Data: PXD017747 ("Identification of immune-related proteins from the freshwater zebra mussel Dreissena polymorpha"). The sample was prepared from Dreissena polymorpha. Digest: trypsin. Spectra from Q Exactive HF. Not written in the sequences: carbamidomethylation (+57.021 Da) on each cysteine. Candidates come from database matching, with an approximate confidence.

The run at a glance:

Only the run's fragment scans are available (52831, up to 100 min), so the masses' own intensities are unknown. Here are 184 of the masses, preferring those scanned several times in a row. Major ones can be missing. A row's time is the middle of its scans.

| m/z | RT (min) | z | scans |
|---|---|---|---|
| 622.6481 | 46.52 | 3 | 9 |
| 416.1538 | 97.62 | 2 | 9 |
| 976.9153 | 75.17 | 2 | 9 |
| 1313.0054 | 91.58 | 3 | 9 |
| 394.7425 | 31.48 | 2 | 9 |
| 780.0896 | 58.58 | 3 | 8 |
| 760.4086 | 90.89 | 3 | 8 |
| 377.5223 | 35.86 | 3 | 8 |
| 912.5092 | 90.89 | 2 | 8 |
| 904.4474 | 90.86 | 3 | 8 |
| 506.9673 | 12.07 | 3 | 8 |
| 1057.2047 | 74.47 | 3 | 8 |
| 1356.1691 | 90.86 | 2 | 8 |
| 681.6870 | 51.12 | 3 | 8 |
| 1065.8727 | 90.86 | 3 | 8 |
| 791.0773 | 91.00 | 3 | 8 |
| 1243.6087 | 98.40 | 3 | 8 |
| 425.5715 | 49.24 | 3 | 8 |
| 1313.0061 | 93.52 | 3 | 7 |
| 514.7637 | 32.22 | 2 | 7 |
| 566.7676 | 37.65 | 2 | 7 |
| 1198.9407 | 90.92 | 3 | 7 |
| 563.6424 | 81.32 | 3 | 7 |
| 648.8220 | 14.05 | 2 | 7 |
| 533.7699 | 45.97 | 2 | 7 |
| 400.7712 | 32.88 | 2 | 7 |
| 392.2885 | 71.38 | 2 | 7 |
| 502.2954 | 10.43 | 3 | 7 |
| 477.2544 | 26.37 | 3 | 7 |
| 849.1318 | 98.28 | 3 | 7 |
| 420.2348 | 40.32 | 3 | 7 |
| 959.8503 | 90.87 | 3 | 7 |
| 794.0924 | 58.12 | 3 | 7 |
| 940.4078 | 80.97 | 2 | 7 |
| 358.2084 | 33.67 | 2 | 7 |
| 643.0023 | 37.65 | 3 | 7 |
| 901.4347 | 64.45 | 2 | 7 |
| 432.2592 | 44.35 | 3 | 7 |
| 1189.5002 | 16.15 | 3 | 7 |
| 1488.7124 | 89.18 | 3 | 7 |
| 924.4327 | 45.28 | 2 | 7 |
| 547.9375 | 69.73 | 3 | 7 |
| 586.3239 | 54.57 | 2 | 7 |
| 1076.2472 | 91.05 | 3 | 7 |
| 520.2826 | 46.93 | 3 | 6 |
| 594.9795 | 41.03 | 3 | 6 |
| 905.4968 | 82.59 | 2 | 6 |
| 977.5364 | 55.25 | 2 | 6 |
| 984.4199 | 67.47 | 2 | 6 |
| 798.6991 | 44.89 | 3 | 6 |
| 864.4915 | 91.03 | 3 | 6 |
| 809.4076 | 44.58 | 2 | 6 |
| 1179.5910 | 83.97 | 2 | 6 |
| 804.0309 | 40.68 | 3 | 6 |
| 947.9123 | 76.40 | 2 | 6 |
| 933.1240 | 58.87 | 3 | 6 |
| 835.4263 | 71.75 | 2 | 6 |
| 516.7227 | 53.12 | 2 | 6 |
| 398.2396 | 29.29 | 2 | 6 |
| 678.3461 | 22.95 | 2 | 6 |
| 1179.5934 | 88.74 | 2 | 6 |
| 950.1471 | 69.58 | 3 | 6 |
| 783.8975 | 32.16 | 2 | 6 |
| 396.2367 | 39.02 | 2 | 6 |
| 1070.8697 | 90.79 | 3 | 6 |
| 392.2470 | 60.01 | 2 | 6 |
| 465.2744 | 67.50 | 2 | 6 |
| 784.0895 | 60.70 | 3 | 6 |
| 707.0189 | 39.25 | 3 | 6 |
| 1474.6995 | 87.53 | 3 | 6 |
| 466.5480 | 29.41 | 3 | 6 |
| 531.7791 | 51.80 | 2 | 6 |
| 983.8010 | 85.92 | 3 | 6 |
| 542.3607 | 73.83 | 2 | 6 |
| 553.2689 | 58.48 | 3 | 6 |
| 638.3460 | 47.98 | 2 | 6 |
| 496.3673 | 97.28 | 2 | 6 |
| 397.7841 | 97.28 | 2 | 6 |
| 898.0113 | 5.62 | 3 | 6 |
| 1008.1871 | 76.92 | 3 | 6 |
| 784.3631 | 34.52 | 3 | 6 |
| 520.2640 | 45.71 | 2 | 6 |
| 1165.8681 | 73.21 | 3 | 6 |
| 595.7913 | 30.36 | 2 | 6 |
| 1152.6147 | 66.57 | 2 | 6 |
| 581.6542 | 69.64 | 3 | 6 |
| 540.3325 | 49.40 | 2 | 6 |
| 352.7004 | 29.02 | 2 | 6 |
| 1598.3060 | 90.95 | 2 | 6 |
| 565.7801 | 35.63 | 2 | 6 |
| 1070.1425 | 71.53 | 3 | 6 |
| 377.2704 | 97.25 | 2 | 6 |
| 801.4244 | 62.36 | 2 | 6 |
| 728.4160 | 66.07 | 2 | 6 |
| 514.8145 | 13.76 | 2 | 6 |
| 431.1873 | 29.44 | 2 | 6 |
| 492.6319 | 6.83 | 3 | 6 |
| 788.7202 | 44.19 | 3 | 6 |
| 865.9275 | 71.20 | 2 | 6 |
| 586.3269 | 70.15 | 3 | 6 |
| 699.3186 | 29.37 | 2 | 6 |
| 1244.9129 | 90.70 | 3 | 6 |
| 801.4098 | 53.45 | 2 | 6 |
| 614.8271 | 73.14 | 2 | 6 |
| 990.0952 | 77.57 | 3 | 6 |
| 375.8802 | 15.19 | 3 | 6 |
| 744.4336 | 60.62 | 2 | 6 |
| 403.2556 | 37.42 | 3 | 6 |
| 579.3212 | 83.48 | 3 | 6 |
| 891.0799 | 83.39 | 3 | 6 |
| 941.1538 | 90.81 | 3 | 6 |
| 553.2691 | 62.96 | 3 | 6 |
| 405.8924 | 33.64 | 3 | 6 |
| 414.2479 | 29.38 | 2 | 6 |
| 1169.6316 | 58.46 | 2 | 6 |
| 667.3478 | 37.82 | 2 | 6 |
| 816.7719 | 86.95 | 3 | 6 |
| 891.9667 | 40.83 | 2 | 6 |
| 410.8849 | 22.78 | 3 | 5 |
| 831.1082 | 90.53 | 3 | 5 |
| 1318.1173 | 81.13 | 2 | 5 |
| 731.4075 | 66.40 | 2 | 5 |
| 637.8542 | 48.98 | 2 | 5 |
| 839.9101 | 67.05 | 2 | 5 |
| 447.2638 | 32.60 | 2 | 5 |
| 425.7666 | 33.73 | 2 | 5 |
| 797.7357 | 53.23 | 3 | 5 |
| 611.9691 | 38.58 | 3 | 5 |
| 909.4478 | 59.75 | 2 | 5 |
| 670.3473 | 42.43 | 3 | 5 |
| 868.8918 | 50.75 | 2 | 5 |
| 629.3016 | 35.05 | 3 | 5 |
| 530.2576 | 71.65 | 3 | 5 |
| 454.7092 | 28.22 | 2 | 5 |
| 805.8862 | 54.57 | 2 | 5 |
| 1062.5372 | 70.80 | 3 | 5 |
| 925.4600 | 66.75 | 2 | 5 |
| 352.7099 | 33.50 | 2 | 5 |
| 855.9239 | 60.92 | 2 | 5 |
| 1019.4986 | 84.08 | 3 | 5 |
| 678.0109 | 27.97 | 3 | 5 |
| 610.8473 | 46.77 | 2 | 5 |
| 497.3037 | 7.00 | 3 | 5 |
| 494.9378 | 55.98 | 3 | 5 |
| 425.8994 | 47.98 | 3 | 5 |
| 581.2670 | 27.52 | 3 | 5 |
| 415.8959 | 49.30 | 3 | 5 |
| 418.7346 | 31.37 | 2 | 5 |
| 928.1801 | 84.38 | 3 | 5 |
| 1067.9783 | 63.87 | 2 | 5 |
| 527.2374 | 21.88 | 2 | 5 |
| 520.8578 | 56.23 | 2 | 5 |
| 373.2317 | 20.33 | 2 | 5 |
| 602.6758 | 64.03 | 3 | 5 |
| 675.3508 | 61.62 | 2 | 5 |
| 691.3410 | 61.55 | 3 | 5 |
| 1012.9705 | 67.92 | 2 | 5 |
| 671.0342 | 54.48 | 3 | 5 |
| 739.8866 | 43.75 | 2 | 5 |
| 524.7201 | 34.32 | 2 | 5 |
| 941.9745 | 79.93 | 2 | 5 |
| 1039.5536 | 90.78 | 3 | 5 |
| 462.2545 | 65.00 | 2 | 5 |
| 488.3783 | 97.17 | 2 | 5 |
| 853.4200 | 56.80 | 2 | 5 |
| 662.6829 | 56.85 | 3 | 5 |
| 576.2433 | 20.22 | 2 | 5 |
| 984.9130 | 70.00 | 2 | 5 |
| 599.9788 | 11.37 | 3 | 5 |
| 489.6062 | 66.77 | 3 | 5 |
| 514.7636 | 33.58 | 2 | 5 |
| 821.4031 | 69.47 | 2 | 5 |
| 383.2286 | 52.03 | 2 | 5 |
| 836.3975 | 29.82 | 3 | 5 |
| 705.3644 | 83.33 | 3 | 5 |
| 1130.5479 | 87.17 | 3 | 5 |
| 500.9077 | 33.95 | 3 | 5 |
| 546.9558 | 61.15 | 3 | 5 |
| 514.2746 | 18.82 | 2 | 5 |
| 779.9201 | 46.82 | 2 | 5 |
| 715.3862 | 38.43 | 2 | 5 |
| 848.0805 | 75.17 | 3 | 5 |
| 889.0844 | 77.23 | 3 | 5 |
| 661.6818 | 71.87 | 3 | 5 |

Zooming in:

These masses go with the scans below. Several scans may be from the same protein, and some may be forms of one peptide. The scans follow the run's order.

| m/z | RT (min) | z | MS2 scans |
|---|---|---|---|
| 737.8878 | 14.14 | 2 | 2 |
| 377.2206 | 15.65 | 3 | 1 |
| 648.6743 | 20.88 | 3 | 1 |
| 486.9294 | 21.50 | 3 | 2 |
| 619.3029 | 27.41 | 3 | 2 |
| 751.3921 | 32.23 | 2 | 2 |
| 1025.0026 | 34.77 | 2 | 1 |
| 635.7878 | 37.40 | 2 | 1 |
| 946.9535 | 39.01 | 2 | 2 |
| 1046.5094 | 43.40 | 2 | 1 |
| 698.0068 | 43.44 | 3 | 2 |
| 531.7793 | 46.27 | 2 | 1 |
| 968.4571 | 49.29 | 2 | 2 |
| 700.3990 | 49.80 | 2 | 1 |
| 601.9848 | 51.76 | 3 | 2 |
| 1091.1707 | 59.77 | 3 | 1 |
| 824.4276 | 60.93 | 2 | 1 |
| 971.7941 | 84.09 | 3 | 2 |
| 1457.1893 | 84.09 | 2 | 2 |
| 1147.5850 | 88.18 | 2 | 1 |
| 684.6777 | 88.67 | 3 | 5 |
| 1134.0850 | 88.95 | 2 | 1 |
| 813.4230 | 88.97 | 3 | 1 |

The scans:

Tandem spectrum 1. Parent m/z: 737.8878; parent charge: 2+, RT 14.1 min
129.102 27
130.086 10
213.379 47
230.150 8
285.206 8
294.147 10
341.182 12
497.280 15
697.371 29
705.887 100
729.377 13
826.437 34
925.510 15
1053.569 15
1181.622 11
Best candidate: RKPDSIEVQQM[+15.9949]K
Estimated probability: 99%
Fragment matches: 705.887 precursor-CH4SO(2+), 826.437 b7, 129.102 y1-H2O, 925.510 b8, 497.280 b4, 1053.569 b9, 729.377 precursor-NH3(2+), 341.182 internal KPD, 1181.622 b10, 294.147 y2, 130.086 y1-NH3, 230.150 y2-CH4SO, 285.206 b2

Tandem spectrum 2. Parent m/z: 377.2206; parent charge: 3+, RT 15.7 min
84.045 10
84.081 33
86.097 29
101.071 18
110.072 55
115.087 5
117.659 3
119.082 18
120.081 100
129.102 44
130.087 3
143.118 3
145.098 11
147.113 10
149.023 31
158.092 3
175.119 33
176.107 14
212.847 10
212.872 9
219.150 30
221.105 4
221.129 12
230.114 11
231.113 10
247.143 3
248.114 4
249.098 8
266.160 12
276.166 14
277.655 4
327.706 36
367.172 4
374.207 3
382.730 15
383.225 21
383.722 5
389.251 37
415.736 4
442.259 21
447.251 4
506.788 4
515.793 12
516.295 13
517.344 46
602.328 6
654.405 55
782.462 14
Best candidate: VFTQHKLTR
Estimated probability: 99%
Fragment matches: 120.081 F immonium, 110.072 H immonium, 654.405 y5, 517.344 y4, 389.251 y3, 327.706 y5(2+), 175.119 y1, 84.081 K-NH3 immonium, 219.150 a2, 86.097 L/I immonium, 442.259 y7(2+), 383.225 y6-NH3(2+), 101.071 Q immonium, 382.730 y6-H2O(2+), 782.462 y6, 276.166 y2, 516.295 y8(2+) iso1, 515.793 y8(2+), 266.160 internal HK, 230.114 internal TQ, 84.045 Q-NH3 immonium, 367.172 internal TQH, 506.788 y8-H2O(2+), 158.092 y1-NH3, 247.143 b2

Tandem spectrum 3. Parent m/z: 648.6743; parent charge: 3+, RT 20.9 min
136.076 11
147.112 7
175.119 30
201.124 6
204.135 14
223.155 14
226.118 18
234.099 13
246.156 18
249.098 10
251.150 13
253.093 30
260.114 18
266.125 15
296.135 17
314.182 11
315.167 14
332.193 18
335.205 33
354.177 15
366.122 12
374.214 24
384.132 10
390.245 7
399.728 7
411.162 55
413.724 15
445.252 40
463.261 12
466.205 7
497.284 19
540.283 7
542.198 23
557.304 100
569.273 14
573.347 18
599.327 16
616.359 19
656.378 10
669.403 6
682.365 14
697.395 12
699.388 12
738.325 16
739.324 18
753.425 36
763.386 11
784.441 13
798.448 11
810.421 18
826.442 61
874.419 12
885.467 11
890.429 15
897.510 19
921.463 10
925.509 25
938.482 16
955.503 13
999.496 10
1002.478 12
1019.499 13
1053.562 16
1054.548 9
Compared with scan 1, this peptide measures about 469.24 Da heavier. The peaks in common include scan 1's b4, b7, b8 and b9. Shifted by that mass: scan 1's y2 to 763.386 (y6 here).
Best candidate: RKPDSIEVQQM[+15.9949]K[+43.0058]AQAR
Estimated probability: 90%
Fragment matches: 826.442 b7, 445.252 y4, 175.119 y1, 925.509 b8, 374.214 y3, 616.359 y5, 497.284 b4, 897.510 a8, 246.156 y2, 1053.562 b9, 599.327 y5-NH3, 413.724 b7(2+), 1019.499 y8, 955.503 y8-CH4SO, 463.261 b8(2+), 699.388 y6-CH4SO, 697.395 b6, 1002.478 y8-NH3, 874.419 y7-NH3, 763.386 y6, 885.467 b15(2+), 798.448 a7, 669.403 a6

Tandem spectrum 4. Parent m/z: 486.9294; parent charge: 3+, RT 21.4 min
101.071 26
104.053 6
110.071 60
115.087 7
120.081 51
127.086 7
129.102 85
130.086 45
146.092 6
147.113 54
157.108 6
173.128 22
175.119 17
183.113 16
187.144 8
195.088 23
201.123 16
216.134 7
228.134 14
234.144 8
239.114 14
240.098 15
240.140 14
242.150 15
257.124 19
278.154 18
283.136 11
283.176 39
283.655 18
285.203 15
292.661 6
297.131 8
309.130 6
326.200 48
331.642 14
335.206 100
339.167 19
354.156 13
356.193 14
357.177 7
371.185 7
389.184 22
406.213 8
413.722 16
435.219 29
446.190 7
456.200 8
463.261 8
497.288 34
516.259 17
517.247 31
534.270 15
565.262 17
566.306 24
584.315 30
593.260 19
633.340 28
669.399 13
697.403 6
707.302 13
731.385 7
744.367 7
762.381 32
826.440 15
Relative to scan 1, this peptide measures about 15.99 Da lighter. Recurring here: that scan's b2, b4 and b7. Shifted by that mass: scan 1's y2 to 278.154.
Best candidate: RKPDSIEVQQMK
Estimated probability: 99%
Fragment matches: 129.102 y1-H2O, 147.113 y1, 130.086 y1-NH3, 497.288 b4, 762.381 y6, 517.247 y4-NH3, 584.315 b5, 633.340 y5, 101.071 Q immonium, 566.306 b5-H2O, 389.184 y3-NH3, 339.167 internal EVQ-H2O, 283.655 b5-H2O(2+), 278.154 y2, 516.259 y4-H2O, 413.722 b7(2+), 826.440 b7, 285.203 b2, 534.270 y4, 356.193 internal VQQ, 240.140 b4-H2O(2+), 406.213 y3, 463.261 b8(2+), 744.367 y6-H2O, 357.177 internal EVQ, 104.053 M immonium, 292.661 b5(2+), 697.403 b6

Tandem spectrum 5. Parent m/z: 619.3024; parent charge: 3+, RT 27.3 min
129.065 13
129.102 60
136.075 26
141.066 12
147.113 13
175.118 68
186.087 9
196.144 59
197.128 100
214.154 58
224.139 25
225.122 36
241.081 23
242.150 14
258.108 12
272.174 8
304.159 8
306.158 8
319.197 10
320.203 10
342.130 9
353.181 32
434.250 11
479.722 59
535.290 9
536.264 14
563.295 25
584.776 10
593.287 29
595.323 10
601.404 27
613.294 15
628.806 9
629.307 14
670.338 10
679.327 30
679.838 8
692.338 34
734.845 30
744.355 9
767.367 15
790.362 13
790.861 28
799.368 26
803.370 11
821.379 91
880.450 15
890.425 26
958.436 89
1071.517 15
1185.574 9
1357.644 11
Best candidate: QLQETANLHEEEKMR
Estimated probability: 99%
Fragment matches: 821.379 y6, 958.436 y7, 175.118 y1, 479.722 y7(2+), 214.154 a2, 225.122 b2-NH3, 692.338 y5, 353.181 b3-NH3, 679.327 y11(2+), 734.845 y12-H2O(2+), 593.287 y9(2+), 799.368 y13-NH3(2+), 563.295 y4, 224.139 b2-H2O, 613.294 precursor-H2O(3+), 767.367 b7-H2O, 1071.517 y8, 880.450 b8-H2O, 536.264 y8(2+), 629.307 y10(2+) iso1, 242.150 b2, 258.108 internal QE, 803.370 y6-H2O, 434.250 y3, 1357.644 y11, 584.776 y9-NH3(2+), 628.806 y10(2+), 1185.574 y9, 186.087 internal AN, 306.158 y2

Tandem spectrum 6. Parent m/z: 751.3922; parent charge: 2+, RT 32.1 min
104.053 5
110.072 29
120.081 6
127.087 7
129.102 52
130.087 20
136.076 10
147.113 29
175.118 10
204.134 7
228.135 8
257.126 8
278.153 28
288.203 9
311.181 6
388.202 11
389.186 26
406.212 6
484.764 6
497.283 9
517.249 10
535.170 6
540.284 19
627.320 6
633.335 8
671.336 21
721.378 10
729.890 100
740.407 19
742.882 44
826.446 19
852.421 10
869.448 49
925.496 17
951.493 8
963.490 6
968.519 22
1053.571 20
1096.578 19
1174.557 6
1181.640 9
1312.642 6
Against scan 4, this peptide measures about 43.00 Da heavier. The peaks in common include scan 4's y1, y2, y3 and y5. Shifted by that mass, divided by the ion's charge: that scan's b4 to 540.284, b5 to 627.320, b6 to 740.407, b7 to 869.448, b8(2+) to 484.764.
Best candidate: RK[+43.0058]PDSIEVQQMK
Estimated probability: 85%
Fragment matches: 129.102 y1-H2O, 869.448 b7, 742.882 precursor-NH3(2+), 147.113 y1, 278.153 y2, 389.186 y3-NH3, 968.519 b8, 130.087 y1-NH3, 1096.578 b9, 740.407 b6, 540.284 b4, 388.202 y3-H2O, 517.249 y4-NH3, 852.421 b7-NH3, 228.135 internal VQ, 633.335 y5, 951.493 b8-NH3, 257.126 internal QQ, 311.181 b2-NH3, 406.212 y3, 484.764 b8(2+), 627.320 b5, 104.053 M immonium

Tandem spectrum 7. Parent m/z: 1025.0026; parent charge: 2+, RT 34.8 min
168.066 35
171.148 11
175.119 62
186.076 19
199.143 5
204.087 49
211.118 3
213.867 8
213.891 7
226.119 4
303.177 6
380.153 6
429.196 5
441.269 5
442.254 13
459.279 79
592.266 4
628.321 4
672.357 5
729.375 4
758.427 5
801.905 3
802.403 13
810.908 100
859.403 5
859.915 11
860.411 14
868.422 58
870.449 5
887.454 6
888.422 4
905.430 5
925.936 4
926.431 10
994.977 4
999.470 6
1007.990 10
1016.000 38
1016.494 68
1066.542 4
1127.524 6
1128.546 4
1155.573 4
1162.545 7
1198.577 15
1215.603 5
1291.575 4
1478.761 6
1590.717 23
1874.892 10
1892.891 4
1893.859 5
Best candidate: VVDDYNKAQEEIADQRR
Estimated probability: 99%
Fragment matches: 810.908 y13(2+), 459.279 y3, 1016.494 y8, 175.119 y1, 868.422 y14(2+), 1016.000 precursor-H2O(2+), 1590.717 b14, 1198.577 y10-NH3, 860.411 y14-NH3(2+) iso1, 442.254 y3-NH3, 802.403 y13-NH3(2+), 859.915 y14-NH3(2+), 171.148 a2, 1874.892 b16, 1162.545 b10, 999.470 y8-NH3, 1127.524 y9-NH3, 887.454 y7, 429.196 b4, 672.357 y11(2+), 905.430 b8, 1215.603 y10, 870.449 y7-NH3, 859.403 y14-H2O(2+), 199.143 b2, 758.427 y6, 441.269 y3-H2O, 1291.575 b11, 925.936 y15(2+), 729.375 y12(2+), 888.422 b8-NH3, 628.321 y5-NH3, 592.266 b5, 801.905 y13-H2O(2+)

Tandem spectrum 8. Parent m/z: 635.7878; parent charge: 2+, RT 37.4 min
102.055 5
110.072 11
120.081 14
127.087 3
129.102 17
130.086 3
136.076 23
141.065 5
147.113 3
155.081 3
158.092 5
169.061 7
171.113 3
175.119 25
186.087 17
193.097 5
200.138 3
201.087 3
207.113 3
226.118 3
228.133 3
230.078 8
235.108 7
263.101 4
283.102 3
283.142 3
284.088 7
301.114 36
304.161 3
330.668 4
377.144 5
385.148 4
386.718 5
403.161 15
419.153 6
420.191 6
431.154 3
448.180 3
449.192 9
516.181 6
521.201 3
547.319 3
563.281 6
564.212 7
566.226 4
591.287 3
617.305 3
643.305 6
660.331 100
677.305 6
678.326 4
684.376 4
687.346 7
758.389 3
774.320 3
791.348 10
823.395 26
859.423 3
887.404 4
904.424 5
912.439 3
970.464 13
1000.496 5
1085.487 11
Best candidate: ANDFYPGTTER
Estimated probability: 99%
Fragment matches: 660.331 y6, 301.114 b3, 823.395 y7, 175.119 y1, 136.076 Y immonium, 186.087 b2, 120.081 F immonium, 970.464 y8, 1085.487 y9, 230.078 internal ND, 284.088 b3-NH3, 169.061 b2-NH3, 235.108 internal DF-CO, 563.281 y5, 420.191 a4, 643.305 y6-NH3, 158.092 a2, 377.144 internal NDF, 102.055 E immonium, 263.101 internal DF, 330.668 y6(2+), 127.087 internal PG-CO, 283.102 b3-H2O, 304.161 y2, 448.180 b4, 431.154 b4-NH3, 155.081 internal PG

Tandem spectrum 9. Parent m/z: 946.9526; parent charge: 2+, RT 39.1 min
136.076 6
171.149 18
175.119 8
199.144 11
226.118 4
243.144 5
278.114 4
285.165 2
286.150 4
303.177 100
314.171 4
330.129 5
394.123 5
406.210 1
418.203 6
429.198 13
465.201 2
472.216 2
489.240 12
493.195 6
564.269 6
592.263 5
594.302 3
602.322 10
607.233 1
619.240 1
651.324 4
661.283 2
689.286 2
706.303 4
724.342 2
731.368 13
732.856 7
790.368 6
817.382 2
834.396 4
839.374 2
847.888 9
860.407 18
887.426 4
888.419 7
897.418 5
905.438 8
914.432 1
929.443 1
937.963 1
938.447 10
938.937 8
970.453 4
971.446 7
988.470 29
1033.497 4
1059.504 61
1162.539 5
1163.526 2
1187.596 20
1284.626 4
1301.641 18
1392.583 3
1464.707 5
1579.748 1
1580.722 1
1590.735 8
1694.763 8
Compared with scan 7, this peptide measures about 156.10 Da lighter. Recurring here: that scan's b2, b4, b5, b8, b10, b14 and y1. Moved by the same mass: scan 7's y3 to 303.177 (y2 here), y6 to 602.322 (y5 here), y7 to 731.368 (y6 here), y8 to 860.407 (y7 here), y10 to 1059.504 (y9 here).
Best candidate: VVDDYNKAQEEIADQR
Estimated probability: 99%
Fragment matches: 303.177 y2, 1059.504 y9, 988.470 y8, 1187.596 y10, 1301.641 y11, 860.407 y7, 171.149 a2, 731.368 y6, 429.198 b4, 489.240 y4, 199.144 b2, 602.322 y5, 938.447 precursor-NH3(2+), 847.888 y14(2+), 1590.735 b14, 175.119 y1, 905.438 b8, 1694.763 y14, 888.419 b8-NH3, 732.856 y12(2+), 971.446 y8-NH3, 418.203 y3, 790.368 y13(2+), 564.269 a5, 136.076 Y immonium, 493.195 internal VDDY, 897.418 y15(2+), 330.129 internal VDD, 592.263 b5, 243.144 internal NK, 1464.707 y12, 1162.539 b10, 394.123 internal DDY, 834.396 b7, 278.114 internal YN, 887.426 b8-H2O, 706.303 b6, 1033.497 b9, 1284.626 y11-NH3, 970.453 y8-H2O, 286.150 y2-NH3, 314.171 b3, 651.324 y11(2+), 594.302 y10(2+), 285.165 y2-H2O, 724.342 y12-NH3(2+), 839.374 y14-NH3(2+), 689.286 b6-NH3, 817.382 b7-NH3, 472.216 y4-NH3, 1579.748 y13, 406.210 internal YNK

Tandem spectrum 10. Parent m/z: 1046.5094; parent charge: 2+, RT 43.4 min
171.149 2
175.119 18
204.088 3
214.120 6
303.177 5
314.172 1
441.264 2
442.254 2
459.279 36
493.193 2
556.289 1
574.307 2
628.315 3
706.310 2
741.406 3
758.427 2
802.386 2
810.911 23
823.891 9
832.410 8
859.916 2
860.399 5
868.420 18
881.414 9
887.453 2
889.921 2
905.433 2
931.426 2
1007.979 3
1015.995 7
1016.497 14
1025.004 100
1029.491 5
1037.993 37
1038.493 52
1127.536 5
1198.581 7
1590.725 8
Compared with scan 7, this peptide measures about 43.01 Da heavier. Shared peaks include that scan's y1, y3, y6, y7 and y8. Shifted by that mass, divided by the ion's charge: that scan's y13(2+) to 832.410, y14(2+) to 889.921.
Best candidate: VVDDYNK[+43.0058]AQEEIADQRR
Estimated probability: 85%
Fragment matches: 1038.493 precursor-NH3(2+) iso1, 1037.993 precursor-NH3(2+), 459.279 y3, 175.119 y1, 1016.497 y8, 881.414 b15(2+), 823.891 y13-NH3(2+), 832.410 y13(2+), 1198.581 y10-NH3, 1127.536 y9-NH3, 741.406 y6-NH3, 628.315 y5-NH3, 889.921 y14(2+), 887.453 y7, 442.254 y3-NH3, 171.149 a2, 706.310 b6, 493.193 internal VDDY, 931.426 b8-NH3, 574.307 y4, 758.427 y6, 556.289 y4-H2O, 314.172 b3

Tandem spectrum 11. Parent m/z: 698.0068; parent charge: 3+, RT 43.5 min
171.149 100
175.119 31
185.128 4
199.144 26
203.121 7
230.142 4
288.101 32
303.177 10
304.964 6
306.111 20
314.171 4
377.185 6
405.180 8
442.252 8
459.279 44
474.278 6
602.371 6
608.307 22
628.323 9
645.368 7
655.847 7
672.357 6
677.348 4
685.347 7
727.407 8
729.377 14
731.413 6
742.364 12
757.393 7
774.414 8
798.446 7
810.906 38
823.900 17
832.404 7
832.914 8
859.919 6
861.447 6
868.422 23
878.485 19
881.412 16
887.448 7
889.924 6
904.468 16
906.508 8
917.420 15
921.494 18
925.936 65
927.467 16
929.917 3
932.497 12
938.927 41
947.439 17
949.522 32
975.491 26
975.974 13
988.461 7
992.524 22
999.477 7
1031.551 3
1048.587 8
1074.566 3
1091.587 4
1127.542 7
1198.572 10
The same neutral mass and time as scan 10, whose b3, b15(2+), y3, y7, y13(2+) and y14(2+) are here too. So it is probably the same peptide, though this scan can't settle it alone.
Best candidate: unidentified

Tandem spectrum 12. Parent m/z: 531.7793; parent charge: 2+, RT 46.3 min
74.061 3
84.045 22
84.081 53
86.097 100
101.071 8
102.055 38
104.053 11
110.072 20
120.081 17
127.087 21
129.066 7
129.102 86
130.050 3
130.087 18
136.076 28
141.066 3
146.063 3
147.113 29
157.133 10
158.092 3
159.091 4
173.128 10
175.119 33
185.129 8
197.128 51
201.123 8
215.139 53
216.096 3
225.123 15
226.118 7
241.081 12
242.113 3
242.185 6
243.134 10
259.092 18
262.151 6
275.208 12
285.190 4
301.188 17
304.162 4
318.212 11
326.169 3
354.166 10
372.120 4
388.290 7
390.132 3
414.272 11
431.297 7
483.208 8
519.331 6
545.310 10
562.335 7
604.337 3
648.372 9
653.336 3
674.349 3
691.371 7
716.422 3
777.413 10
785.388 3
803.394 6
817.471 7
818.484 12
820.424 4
Best candidate: ELEEMLK[+43.0058]K
Estimated probability: 90%
Fragment matches: 86.097 L/I immonium, 129.102 y1-H2O, 84.081 K-NH3 immonium, 215.139 a2, 102.055 a1, 147.113 y1, 84.045 E-H2O immonium, 130.087 y1-NH3, 259.092 internal EE, 301.188 y2-NH3, 225.123 b2-H2O, 241.081 internal EE-H2O, 414.272 y3-NH3, 318.212 y2, 104.053 M immonium, 545.310 y4-NH3, 243.134 b2, 354.166 b3-H2O, 483.208 b4-H2O, 562.335 y4, 691.371 y5, 431.297 y3, 803.394 y6-NH3, 372.120 internal EEM-H2O, 285.190 internal LK[+43.0058], 820.424 y6, 390.132 internal EEM, 674.349 y5-NH3

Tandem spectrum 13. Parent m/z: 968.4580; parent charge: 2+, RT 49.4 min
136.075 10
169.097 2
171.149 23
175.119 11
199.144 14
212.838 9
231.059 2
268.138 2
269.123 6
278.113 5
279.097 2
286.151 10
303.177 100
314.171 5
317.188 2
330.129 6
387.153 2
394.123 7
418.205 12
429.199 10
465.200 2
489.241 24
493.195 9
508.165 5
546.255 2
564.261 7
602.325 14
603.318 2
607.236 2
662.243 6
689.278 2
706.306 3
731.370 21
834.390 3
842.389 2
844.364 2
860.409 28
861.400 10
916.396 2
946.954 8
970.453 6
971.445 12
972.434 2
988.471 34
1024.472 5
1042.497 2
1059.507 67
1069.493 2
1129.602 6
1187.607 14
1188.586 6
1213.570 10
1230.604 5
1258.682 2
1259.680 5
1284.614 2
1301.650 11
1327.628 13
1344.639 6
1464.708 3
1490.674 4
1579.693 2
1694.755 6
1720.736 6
Against scan 9, this peptide measures about 43.01 Da heavier. Recurring here: scan 9's y2, y3, y4, y5, y6, y7, y8 and y9. Moved by the same mass: that scan's y10 to 1230.604, y11 to 1344.639.
Best candidate: VVDDYNK[+43.0058]AQEEIADQR
Estimated probability: 90%
Fragment matches: 303.177 y2, 1059.507 y9, 988.471 y8, 860.409 y7, 489.241 y4, 171.149 a2, 731.370 y6, 602.325 y5, 199.144 b2, 1327.628 y11-NH3, 418.205 y3, 971.445 y8-NH3, 175.119 y1, 1213.570 y10-NH3, 286.151 y2-NH3, 429.199 b4, 136.075 Y immonium, 493.195 internal VDDY, 394.123 internal DDY, 970.453 y8-H2O, 330.129 internal VDD, 1720.736 y14-NH3, 1344.639 y11, 1230.604 y10, 278.113 internal YN, 508.165 internal DDYN, 314.171 b3, 1490.674 y12-NH3, 706.306 b6, 279.097 internal DY, 231.059 internal DD, 387.153 internal QEE, 689.278 b6-NH3

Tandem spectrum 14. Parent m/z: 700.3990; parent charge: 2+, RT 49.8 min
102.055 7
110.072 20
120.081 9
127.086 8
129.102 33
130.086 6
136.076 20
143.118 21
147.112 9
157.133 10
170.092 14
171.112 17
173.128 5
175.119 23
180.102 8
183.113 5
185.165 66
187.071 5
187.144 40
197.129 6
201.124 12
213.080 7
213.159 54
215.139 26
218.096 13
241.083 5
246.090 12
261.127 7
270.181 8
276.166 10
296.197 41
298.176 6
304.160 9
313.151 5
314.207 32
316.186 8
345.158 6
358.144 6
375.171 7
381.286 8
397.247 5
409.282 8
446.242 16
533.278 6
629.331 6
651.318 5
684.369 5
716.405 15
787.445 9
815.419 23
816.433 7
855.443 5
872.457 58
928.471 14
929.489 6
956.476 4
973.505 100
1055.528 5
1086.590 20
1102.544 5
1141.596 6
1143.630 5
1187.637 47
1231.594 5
Best candidate: IVTITGNPTNITR
Estimated probability: 99%
Fragment matches: 973.505 y9, 185.165 a2, 872.457 y8, 213.159 b2, 1187.637 y11, 296.197 b3-H2O, 187.144 internal TI-CO, 314.207 b3, 215.139 internal TI, 175.119 y1, 1086.590 y10, 201.124 internal VT, 276.166 y2, 316.186 internal TIT, 409.282 b4-H2O, 197.129 internal TI-H2O, 298.176 internal TIT-H2O, 684.369 y6-NH3, 173.128 internal VT-CO, 313.151 internal NPT, 183.113 internal VT-H2O, 956.476 y9-NH3

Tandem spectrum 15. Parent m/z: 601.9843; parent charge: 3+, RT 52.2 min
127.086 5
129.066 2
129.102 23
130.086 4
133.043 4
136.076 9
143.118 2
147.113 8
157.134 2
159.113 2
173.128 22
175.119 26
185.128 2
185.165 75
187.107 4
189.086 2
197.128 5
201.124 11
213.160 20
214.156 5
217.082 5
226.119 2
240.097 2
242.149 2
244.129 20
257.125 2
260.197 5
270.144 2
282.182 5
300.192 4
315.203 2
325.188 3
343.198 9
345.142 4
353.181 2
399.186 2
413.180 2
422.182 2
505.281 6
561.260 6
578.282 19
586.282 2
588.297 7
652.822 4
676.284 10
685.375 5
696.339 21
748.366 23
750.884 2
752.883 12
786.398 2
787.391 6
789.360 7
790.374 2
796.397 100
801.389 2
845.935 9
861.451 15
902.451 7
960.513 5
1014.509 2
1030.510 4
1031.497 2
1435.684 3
Best candidate: LVSLSEQQLIDCSRR
Estimated probability: 99%
Fragment matches: 796.397 y13(2+), 185.165 a2, 175.119 y1, 173.128 internal SL-CO, 696.339 y11(2+), 213.160 b2, 578.282 y4, 752.883 y12(2+), 201.124 internal SL, 676.284 y5-NH3, 845.935 y14(2+), 789.360 y6-NH3, 902.451 y7-NH3, 588.297 y9(2+), 787.391 y13-H2O(2+), 561.260 y4-NH3, 217.082 internal SE, 282.182 b3-H2O, 214.156 internal QL-CO, 1030.510 y8-NH3, 187.107 internal VS, 300.192 b3, 133.043 C(cam) immonium, 652.822 y10(2+), 345.142 internal SEQ, 242.149 internal QL, 159.113 internal VS-CO, 257.125 internal QQ, 189.086 internal SE-CO

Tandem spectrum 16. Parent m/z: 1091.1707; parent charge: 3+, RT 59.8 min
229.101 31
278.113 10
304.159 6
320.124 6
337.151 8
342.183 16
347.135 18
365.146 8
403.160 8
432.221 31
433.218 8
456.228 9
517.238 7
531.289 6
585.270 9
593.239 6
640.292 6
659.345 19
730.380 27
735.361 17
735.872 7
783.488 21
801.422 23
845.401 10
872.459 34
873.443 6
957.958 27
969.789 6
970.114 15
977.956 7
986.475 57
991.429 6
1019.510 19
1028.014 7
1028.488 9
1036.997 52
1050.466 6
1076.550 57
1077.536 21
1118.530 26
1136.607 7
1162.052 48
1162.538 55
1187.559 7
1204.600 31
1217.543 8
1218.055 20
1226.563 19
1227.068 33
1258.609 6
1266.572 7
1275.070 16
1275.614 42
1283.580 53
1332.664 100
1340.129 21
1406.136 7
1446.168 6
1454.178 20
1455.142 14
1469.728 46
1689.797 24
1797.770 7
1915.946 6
Best candidate: YGGSPMLNESYTGPQGYHGAQGFAAAQVGAER
Estimated probability: 99%
Fragment matches: 1332.664 y14, 1076.550 y11, 986.475 y20(2+), 1283.580 y25(2+), 1036.997 y21(2+), 1162.052 y23(2+), 1469.728 y15, 872.459 y9, 1227.068 y24(2+) iso1, 229.101 internal PM, 432.221 y4, 1204.600 y12, 730.380 y7, 957.958 y19(2+), 1118.530 y22(2+), 1689.797 y17, 801.422 y8, 1340.129 y26(2+), 1454.178 y28(2+), 1218.055 y24-NH3(2+), 659.345 y6, 1226.563 y24(2+), 1019.510 y10, 347.135 b4-H2O, 735.361 y15(2+), 342.183 internal PML, 1275.070 y25-NH3(2+), 845.401 y17(2+), 278.113 b3, 456.228 internal PMLN, 585.270 internal PMLNE, 1028.488 y21-NH3(2+), 1217.543 y24-H2O(2+), 365.146 b4, 337.151 a4, 977.956 y20-NH3(2+), 1187.559 y12-NH3, 1258.609 y13-NH3, 531.289 y5, 304.159 y2, 593.239 b6

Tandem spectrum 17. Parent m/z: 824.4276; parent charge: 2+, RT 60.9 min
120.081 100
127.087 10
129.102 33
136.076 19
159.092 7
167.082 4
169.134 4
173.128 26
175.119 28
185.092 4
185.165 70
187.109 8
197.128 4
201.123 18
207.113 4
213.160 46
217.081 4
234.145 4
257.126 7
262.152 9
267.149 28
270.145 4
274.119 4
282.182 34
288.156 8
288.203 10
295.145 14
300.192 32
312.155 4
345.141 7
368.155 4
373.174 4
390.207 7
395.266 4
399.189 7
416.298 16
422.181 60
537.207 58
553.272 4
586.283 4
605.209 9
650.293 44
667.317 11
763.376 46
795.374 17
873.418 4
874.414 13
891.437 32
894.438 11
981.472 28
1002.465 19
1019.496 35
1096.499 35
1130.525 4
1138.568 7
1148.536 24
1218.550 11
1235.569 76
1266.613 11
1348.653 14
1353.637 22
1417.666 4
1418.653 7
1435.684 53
Against scan 15, the neutral mass is about 156.09 Da lighter. Shared peaks include scan 15's b2, b3 and y1. Moved by the same mass: scan 15's y4 to 422.181 (y3 here).
Best candidate: LVSLSEQQLIDCSR
Estimated probability: 90%
Fragment matches: 1235.569 y10, 185.165 a2, 422.181 y3, 537.207 y4, 1435.684 y12, 213.160 b2, 763.376 y6, 650.293 y5, 1019.496 y8, 282.182 b3-H2O, 891.437 y7, 300.192 b3, 175.119 y1, 173.128 internal SL-CO, 1148.536 y9, 1002.465 y8-NH3, 201.123 internal SL, 1348.653 y11, 874.414 y7-NH3, 1218.550 y10-NH3, 262.152 y2, 288.156 internal SLS, 187.109 internal VS, 345.141 internal SEQ, 1418.653 y12-NH3, 257.126 internal QQ, 1130.525 y9-H2O, 217.081 internal SE, 395.266 b4-H2O, 873.418 y7-H2O, 270.145 internal SLS-H2O, 1417.666 y12-H2O

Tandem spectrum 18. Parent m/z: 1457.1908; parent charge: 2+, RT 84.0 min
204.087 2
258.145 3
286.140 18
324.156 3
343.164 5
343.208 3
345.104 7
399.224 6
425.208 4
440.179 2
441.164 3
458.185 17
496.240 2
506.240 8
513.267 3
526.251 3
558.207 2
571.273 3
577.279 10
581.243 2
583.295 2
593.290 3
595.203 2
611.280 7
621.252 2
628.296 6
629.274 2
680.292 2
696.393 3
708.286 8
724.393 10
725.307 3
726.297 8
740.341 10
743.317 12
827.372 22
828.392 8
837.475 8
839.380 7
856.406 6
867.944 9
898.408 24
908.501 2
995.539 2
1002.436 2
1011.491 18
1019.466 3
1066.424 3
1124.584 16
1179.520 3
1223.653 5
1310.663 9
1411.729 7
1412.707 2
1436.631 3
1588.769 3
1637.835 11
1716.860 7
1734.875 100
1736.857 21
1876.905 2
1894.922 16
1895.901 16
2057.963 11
Best candidate: DGILNDDIYCPPETSVLLASYACQAK
Estimated probability: 99%
Fragment matches: 1734.875 y16, 898.408 y8, 827.372 y7, 286.140 b3, 1011.491 y9, 1894.922 y17, 1124.584 y10, 743.317 b7, 2057.963 y18, 1637.835 y15, 577.279 y5, 740.341 y6, 867.944 y16(2+), 1310.663 y12, 506.240 y4, 726.297 b7-NH3, 839.380 b8-NH3, 1411.729 y13, 345.104 internal NDD, 1716.860 y16-H2O, 628.296 b6, 856.406 b8, 399.224 b4, 343.164 internal LND, 1223.653 y11, 324.156 internal PPE, 1019.466 b9, 725.307 b7-H2O, 258.145 a3, 513.267 b5, 1179.520 b10, 496.240 b5-NH3, 1002.436 b9-NH3, 1876.905 y17-H2O

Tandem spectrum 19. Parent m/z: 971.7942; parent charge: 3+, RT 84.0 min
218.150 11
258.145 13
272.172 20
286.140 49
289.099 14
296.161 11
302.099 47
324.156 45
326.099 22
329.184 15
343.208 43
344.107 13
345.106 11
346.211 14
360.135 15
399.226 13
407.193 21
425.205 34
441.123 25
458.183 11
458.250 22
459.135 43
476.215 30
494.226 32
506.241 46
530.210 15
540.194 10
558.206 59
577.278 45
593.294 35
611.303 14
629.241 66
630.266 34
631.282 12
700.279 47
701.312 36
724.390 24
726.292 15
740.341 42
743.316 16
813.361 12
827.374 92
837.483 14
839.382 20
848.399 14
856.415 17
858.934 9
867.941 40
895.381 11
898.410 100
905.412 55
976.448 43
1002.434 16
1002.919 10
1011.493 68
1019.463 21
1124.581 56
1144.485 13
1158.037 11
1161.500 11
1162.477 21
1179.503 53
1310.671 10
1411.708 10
Same neutral mass as scan 18, at another charge and at about the same time. Shared peaks include scan 18's y5, y6, y7, y8, y9, y10, y12 and y16(2+).
Best candidate: DGILNDDIYCPPETSVLLASYACQAK
Estimated probability: 99%
Fragment matches: 898.410 y8, 827.374 y7, 1011.493 y9, 1124.581 y10, 1179.503 b10, 286.140 b3, 506.241 y4, 577.278 y5, 324.156 internal PPE, 740.341 y6, 867.941 y16(2+), 425.205 internal PPET, 1019.463 b9, 1162.477 b10-NH3, 839.382 b8-NH3, 856.415 b8, 1002.434 b9-NH3, 743.316 b7, 726.292 b7-NH3, 329.184 y3-NH3, 360.135 internal ACQ, 289.099 internal CQ, 346.211 y3, 611.303 internal PPETSV, 399.226 b4, 258.145 a3, 1161.500 b10-H2O, 345.106 internal NDD, 218.150 y2, 1310.671 y12, 858.934 y16-H2O(2+)

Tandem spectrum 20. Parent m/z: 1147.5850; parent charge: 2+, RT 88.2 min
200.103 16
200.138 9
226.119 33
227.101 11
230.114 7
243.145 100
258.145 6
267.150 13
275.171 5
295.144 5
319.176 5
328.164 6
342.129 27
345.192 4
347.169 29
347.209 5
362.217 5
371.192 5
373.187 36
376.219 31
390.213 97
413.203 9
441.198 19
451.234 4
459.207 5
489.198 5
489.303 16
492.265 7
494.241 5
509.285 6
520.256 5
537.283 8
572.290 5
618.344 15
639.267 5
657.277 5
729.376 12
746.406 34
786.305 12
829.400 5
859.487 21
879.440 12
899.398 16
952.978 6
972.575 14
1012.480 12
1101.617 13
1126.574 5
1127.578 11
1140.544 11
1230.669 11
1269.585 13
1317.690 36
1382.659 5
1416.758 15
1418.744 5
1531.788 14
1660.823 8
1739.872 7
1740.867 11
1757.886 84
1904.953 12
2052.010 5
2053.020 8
Best candidate: AK[+43.0058]FFPEDVSEELIQEITQK
Estimated probability: 90%
Fragment matches: 243.145 b2, 390.213 b3, 1757.886 y15, 373.187 b3-NH3, 1317.690 y11, 746.406 y6, 226.119 b2-NH3, 376.219 y3, 342.129 internal PED, 859.487 y7, 441.198 internal PEDV, 489.303 y4, 618.344 y5, 1416.758 y12, 1531.788 y13, 972.575 y8, 1101.617 y9, 267.150 internal FF-CO, 729.376 y6-NH3, 1904.953 y16, 879.440 y15(2+), 1230.669 y10, 227.101 internal PE, 1740.867 y15-NH3, 1660.823 y14, 537.283 b4, 2053.020 y17 iso1, 230.114 internal TQ, 1739.872 y15-H2O, 952.978 y16(2+), 509.285 a4, 258.145 y2-NH3, 362.217 a3, 371.192 internal IQE, 275.171 y2, 489.198 internal FPED, 295.144 internal FF, 459.207 internal SEEL, 2052.010 y17, 657.277 internal PEDVSE, 520.256 b4-NH3, 319.176 internal K[+43.0058]F

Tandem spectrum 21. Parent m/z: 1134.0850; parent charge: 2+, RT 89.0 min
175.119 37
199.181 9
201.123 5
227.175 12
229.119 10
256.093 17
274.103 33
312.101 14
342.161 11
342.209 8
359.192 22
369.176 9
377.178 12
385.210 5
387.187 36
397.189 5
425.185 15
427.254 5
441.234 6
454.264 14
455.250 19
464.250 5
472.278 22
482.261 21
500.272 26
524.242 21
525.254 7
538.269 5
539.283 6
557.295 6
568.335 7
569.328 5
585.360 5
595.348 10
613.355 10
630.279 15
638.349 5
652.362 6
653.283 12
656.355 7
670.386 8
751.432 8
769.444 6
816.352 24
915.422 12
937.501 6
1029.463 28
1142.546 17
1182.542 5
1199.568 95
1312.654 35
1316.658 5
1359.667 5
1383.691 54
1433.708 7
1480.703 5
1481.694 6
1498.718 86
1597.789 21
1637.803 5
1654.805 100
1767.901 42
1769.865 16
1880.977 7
Best candidate: GTDLLLGVDALGLNVYEFSDR
Estimated probability: 99%
Fragment matches: 1654.805 y15, 1199.568 y10, 1498.718 y13, 1383.691 y12, 1767.901 y16, 175.119 y1, 387.187 b4, 1312.654 y11, 274.103 b3, 1029.463 y8, 500.272 b5, 816.352 y6, 472.278 a5, 359.192 a4, 1597.789 y14, 524.242 y4, 482.261 b5-H2O, 256.093 b3-H2O, 1142.546 y9, 653.283 y5, 227.175 internal LL, 915.422 y7, 377.178 y3, 595.348 b6-H2O, 229.119 internal DL, 613.355 b6, 369.176 b4-H2O, 199.181 internal LL-CO, 751.432 b8-H2O, 1880.977 y17, 1481.694 y13-NH3, 937.501 b10-H2O, 652.362 b7-H2O, 769.444 b8, 585.360 a6, 201.123 internal DL-CO, 385.210 internal LGVD, 1480.703 y13-H2O, 1182.542 y10-NH3

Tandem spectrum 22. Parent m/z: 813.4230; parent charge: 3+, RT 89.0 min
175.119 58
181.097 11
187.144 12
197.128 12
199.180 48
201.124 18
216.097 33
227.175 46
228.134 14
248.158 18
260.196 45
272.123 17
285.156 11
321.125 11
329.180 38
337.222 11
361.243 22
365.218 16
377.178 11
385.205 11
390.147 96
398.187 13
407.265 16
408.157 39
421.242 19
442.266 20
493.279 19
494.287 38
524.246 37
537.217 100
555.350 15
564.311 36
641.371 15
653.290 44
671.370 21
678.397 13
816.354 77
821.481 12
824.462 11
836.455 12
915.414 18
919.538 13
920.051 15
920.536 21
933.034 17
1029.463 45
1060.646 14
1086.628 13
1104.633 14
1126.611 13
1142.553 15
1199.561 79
Against scan 21, the neutral mass is about 171.09 Da heavier. The peaks in common include scan 21's y3, y4, y5, y6, y7, y8, y9 and y10. Shifted by that mass: scan 21's b5 to 671.370 (b6 here).
Best candidate: K[+43.0058]GTDLLLGVDALGLNVYEFSDR
Estimated probability: 55%
Other candidates: [+43.0058]-KGTDLLLGVDALGLNVYEFSDR [30%]
Fragment matches (first sequence): 1199.561 y10, 816.354 y6, 175.119 y1, 1029.463 y8, 653.290 y5, 524.246 y4, 671.370 b6, 421.242 b8(2+), 915.414 y7, 272.123 internal GVD, 1142.553 y9, 1126.611 b11, 285.156 internal GLN, 377.178 y3, 385.205 internal LGVD

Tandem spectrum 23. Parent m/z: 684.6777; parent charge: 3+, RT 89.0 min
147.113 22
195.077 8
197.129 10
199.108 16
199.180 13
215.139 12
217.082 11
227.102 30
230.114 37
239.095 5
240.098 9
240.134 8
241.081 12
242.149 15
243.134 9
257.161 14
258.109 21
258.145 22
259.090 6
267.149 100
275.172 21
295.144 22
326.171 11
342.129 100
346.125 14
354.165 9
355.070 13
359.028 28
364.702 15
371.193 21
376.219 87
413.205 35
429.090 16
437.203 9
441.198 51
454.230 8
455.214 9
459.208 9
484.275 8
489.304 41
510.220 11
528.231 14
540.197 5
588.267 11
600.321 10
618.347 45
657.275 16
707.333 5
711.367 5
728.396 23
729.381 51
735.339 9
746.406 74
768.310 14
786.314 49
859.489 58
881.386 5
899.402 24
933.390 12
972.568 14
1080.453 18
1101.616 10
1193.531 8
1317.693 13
Compared with scan 20, this peptide measures about 242.14 Da lighter. Recurring here: scan 20's y3, y4, y5, y6, y7, y8, y9 and y11. Moved by the same mass: scan 20's b4 to 295.144 (b2 here).
Best candidate: FFPEDVSEELIQEITQK
Estimated probability: 99%
Fragment matches: 342.129 internal PED, 267.149 a2, 376.219 y3, 746.406 y6, 859.489 y7, 729.381 y6-NH3, 441.198 internal PEDV, 618.347 y5, 489.304 y4, 230.114 internal TQ, 227.102 internal PE, 728.396 y6-H2O, 258.145 y2-NH3, 147.113 y1, 295.144 b2, 275.172 y2, 258.109 internal QE, 371.193 internal IQE, 1080.453 b9, 199.108 internal PE-CO, 657.275 internal PEDVSE, 242.149 internal IQ, 364.702 y6-H2O(2+), 257.161 y2-H2O, 346.125 internal SEE, 972.568 y8, 528.231 internal PEDVS, 1317.693 y11, 241.081 internal EE-H2O, 215.139 internal IT, 217.082 internal SE, 1101.616 y9, 197.129 internal IT-H2O, 459.208 internal SEEL, 735.339 b6, 240.098 internal QE-H2O, 243.134 internal EL, 484.275 internal ELIQ, 1193.531 b10, 259.090 internal EE

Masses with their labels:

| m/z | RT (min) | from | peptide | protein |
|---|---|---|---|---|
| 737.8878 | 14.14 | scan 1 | RKPDSIEVQQM[+15.9949]K | FERM domain-containing protein (A0A9D4CQT9) |
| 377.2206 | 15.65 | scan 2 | VFTQHKLTR | FERM domain-containing protein (A0A9D4CQT9) |
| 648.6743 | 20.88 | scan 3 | RKPDSIEVQQM[+15.9949]K[+43.0058]AQAR | FERM domain-containing protein (A0A9D4CQT9) |
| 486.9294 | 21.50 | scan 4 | RKPDSIEVQQMK | FERM domain-containing protein (A0A9D4CQT9) |
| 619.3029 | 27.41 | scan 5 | QLQETANLHEEEKMR | FERM domain-containing protein (A0A9D4CQT9) |
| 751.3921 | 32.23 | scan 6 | RK[+43.0058]PDSIEVQQMK | FERM domain-containing protein (A0A9D4CQT9) |
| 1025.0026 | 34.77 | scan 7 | VVDDYNKAQEEIADQRR | FERM domain-containing protein (A0A9D4CQT9) |
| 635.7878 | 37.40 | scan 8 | ANDFYPGTTER | K Homology domain-containing protein (A0A9D4L6N8) |
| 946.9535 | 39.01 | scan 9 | VVDDYNKAQEEIADQR | FERM domain-containing protein (A0A9D4CQT9) |
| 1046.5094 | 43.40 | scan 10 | VVDDYNK[+43.0058]AQEEIADQRR | FERM domain-containing protein (A0A9D4CQT9) |
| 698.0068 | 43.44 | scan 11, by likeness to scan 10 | VVDDYNK[+43.0058]AQEEIADQRR | FERM domain-containing protein (A0A9D4CQT9) |
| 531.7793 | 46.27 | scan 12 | ELEEMLK[+43.0058]K | FERM domain-containing protein (A0A9D4CQT9) |
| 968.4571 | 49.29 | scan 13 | VVDDYNK[+43.0058]AQEEIADQR | FERM domain-containing protein (A0A9D4CQT9) |
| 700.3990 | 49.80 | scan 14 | IVTITGNPTNITR | K Homology domain-containing protein (A0A9D4L6N8) |
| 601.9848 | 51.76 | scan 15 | LVSLSEQQLIDCSRR | Cathepsin L (A0A9D4D622) |
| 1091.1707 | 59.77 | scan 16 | YGGSPMLNESYTGPQGYHGAQGFAAAQVGAER | K Homology domain-containing protein (A0A9D4L6N8) |
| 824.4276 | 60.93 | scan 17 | LVSLSEQQLIDCSR | Cathepsin L (A0A9D4D622) |
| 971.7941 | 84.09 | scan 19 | DGILNDDIYCPPETSVLLASYACQAK | FERM domain-containing protein (A0A9D4CQT9) |
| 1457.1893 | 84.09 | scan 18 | DGILNDDIYCPPETSVLLASYACQAK | FERM domain-containing protein (A0A9D4CQT9) |
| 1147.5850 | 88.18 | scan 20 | AK[+43.0058]FFPEDVSEELIQEITQK | FERM domain-containing protein (A0A9D4CQT9) |
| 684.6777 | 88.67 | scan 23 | FFPEDVSEELIQEITQK | FERM domain-containing protein (A0A9D4CQT9) |
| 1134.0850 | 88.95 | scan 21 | GTDLLLGVDALGLNVYEFSDR | FERM domain-containing protein (A0A9D4CQT9) |
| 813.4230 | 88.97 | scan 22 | K[+43.0058]GTDLLLGVDALGLNVYEFSDR (site uncertain) | FERM domain-containing protein (A0A9D4CQT9) |

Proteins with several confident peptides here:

- Scans 1, 2, 3, 4, 5, 6, 7, 9, 10, 12, 13, 18, 19, 20, 21, 22 and 23: 12 peptides of FERM domain-containing protein (DPMN_055454, A0A9D4CQT9). These scans cover residues 82-100, 108-133, 157-165, 212-233, 295-310, 339-346, 371-387 and 395-409 of its 566 residues.
- Scans 8, 14 and 16: 3 peptides of K Homology domain-containing protein (DPMN_093923, A0A9D4L6N8). These scans cover residues 68-78, 396-427 and 504-516 of its 541 residues.
- Scans 15 and 17: 2 peptides of Cathepsin L (DPMN_045335, A0A9D4D622). These scans cover residues 196-210 of its 367 residues.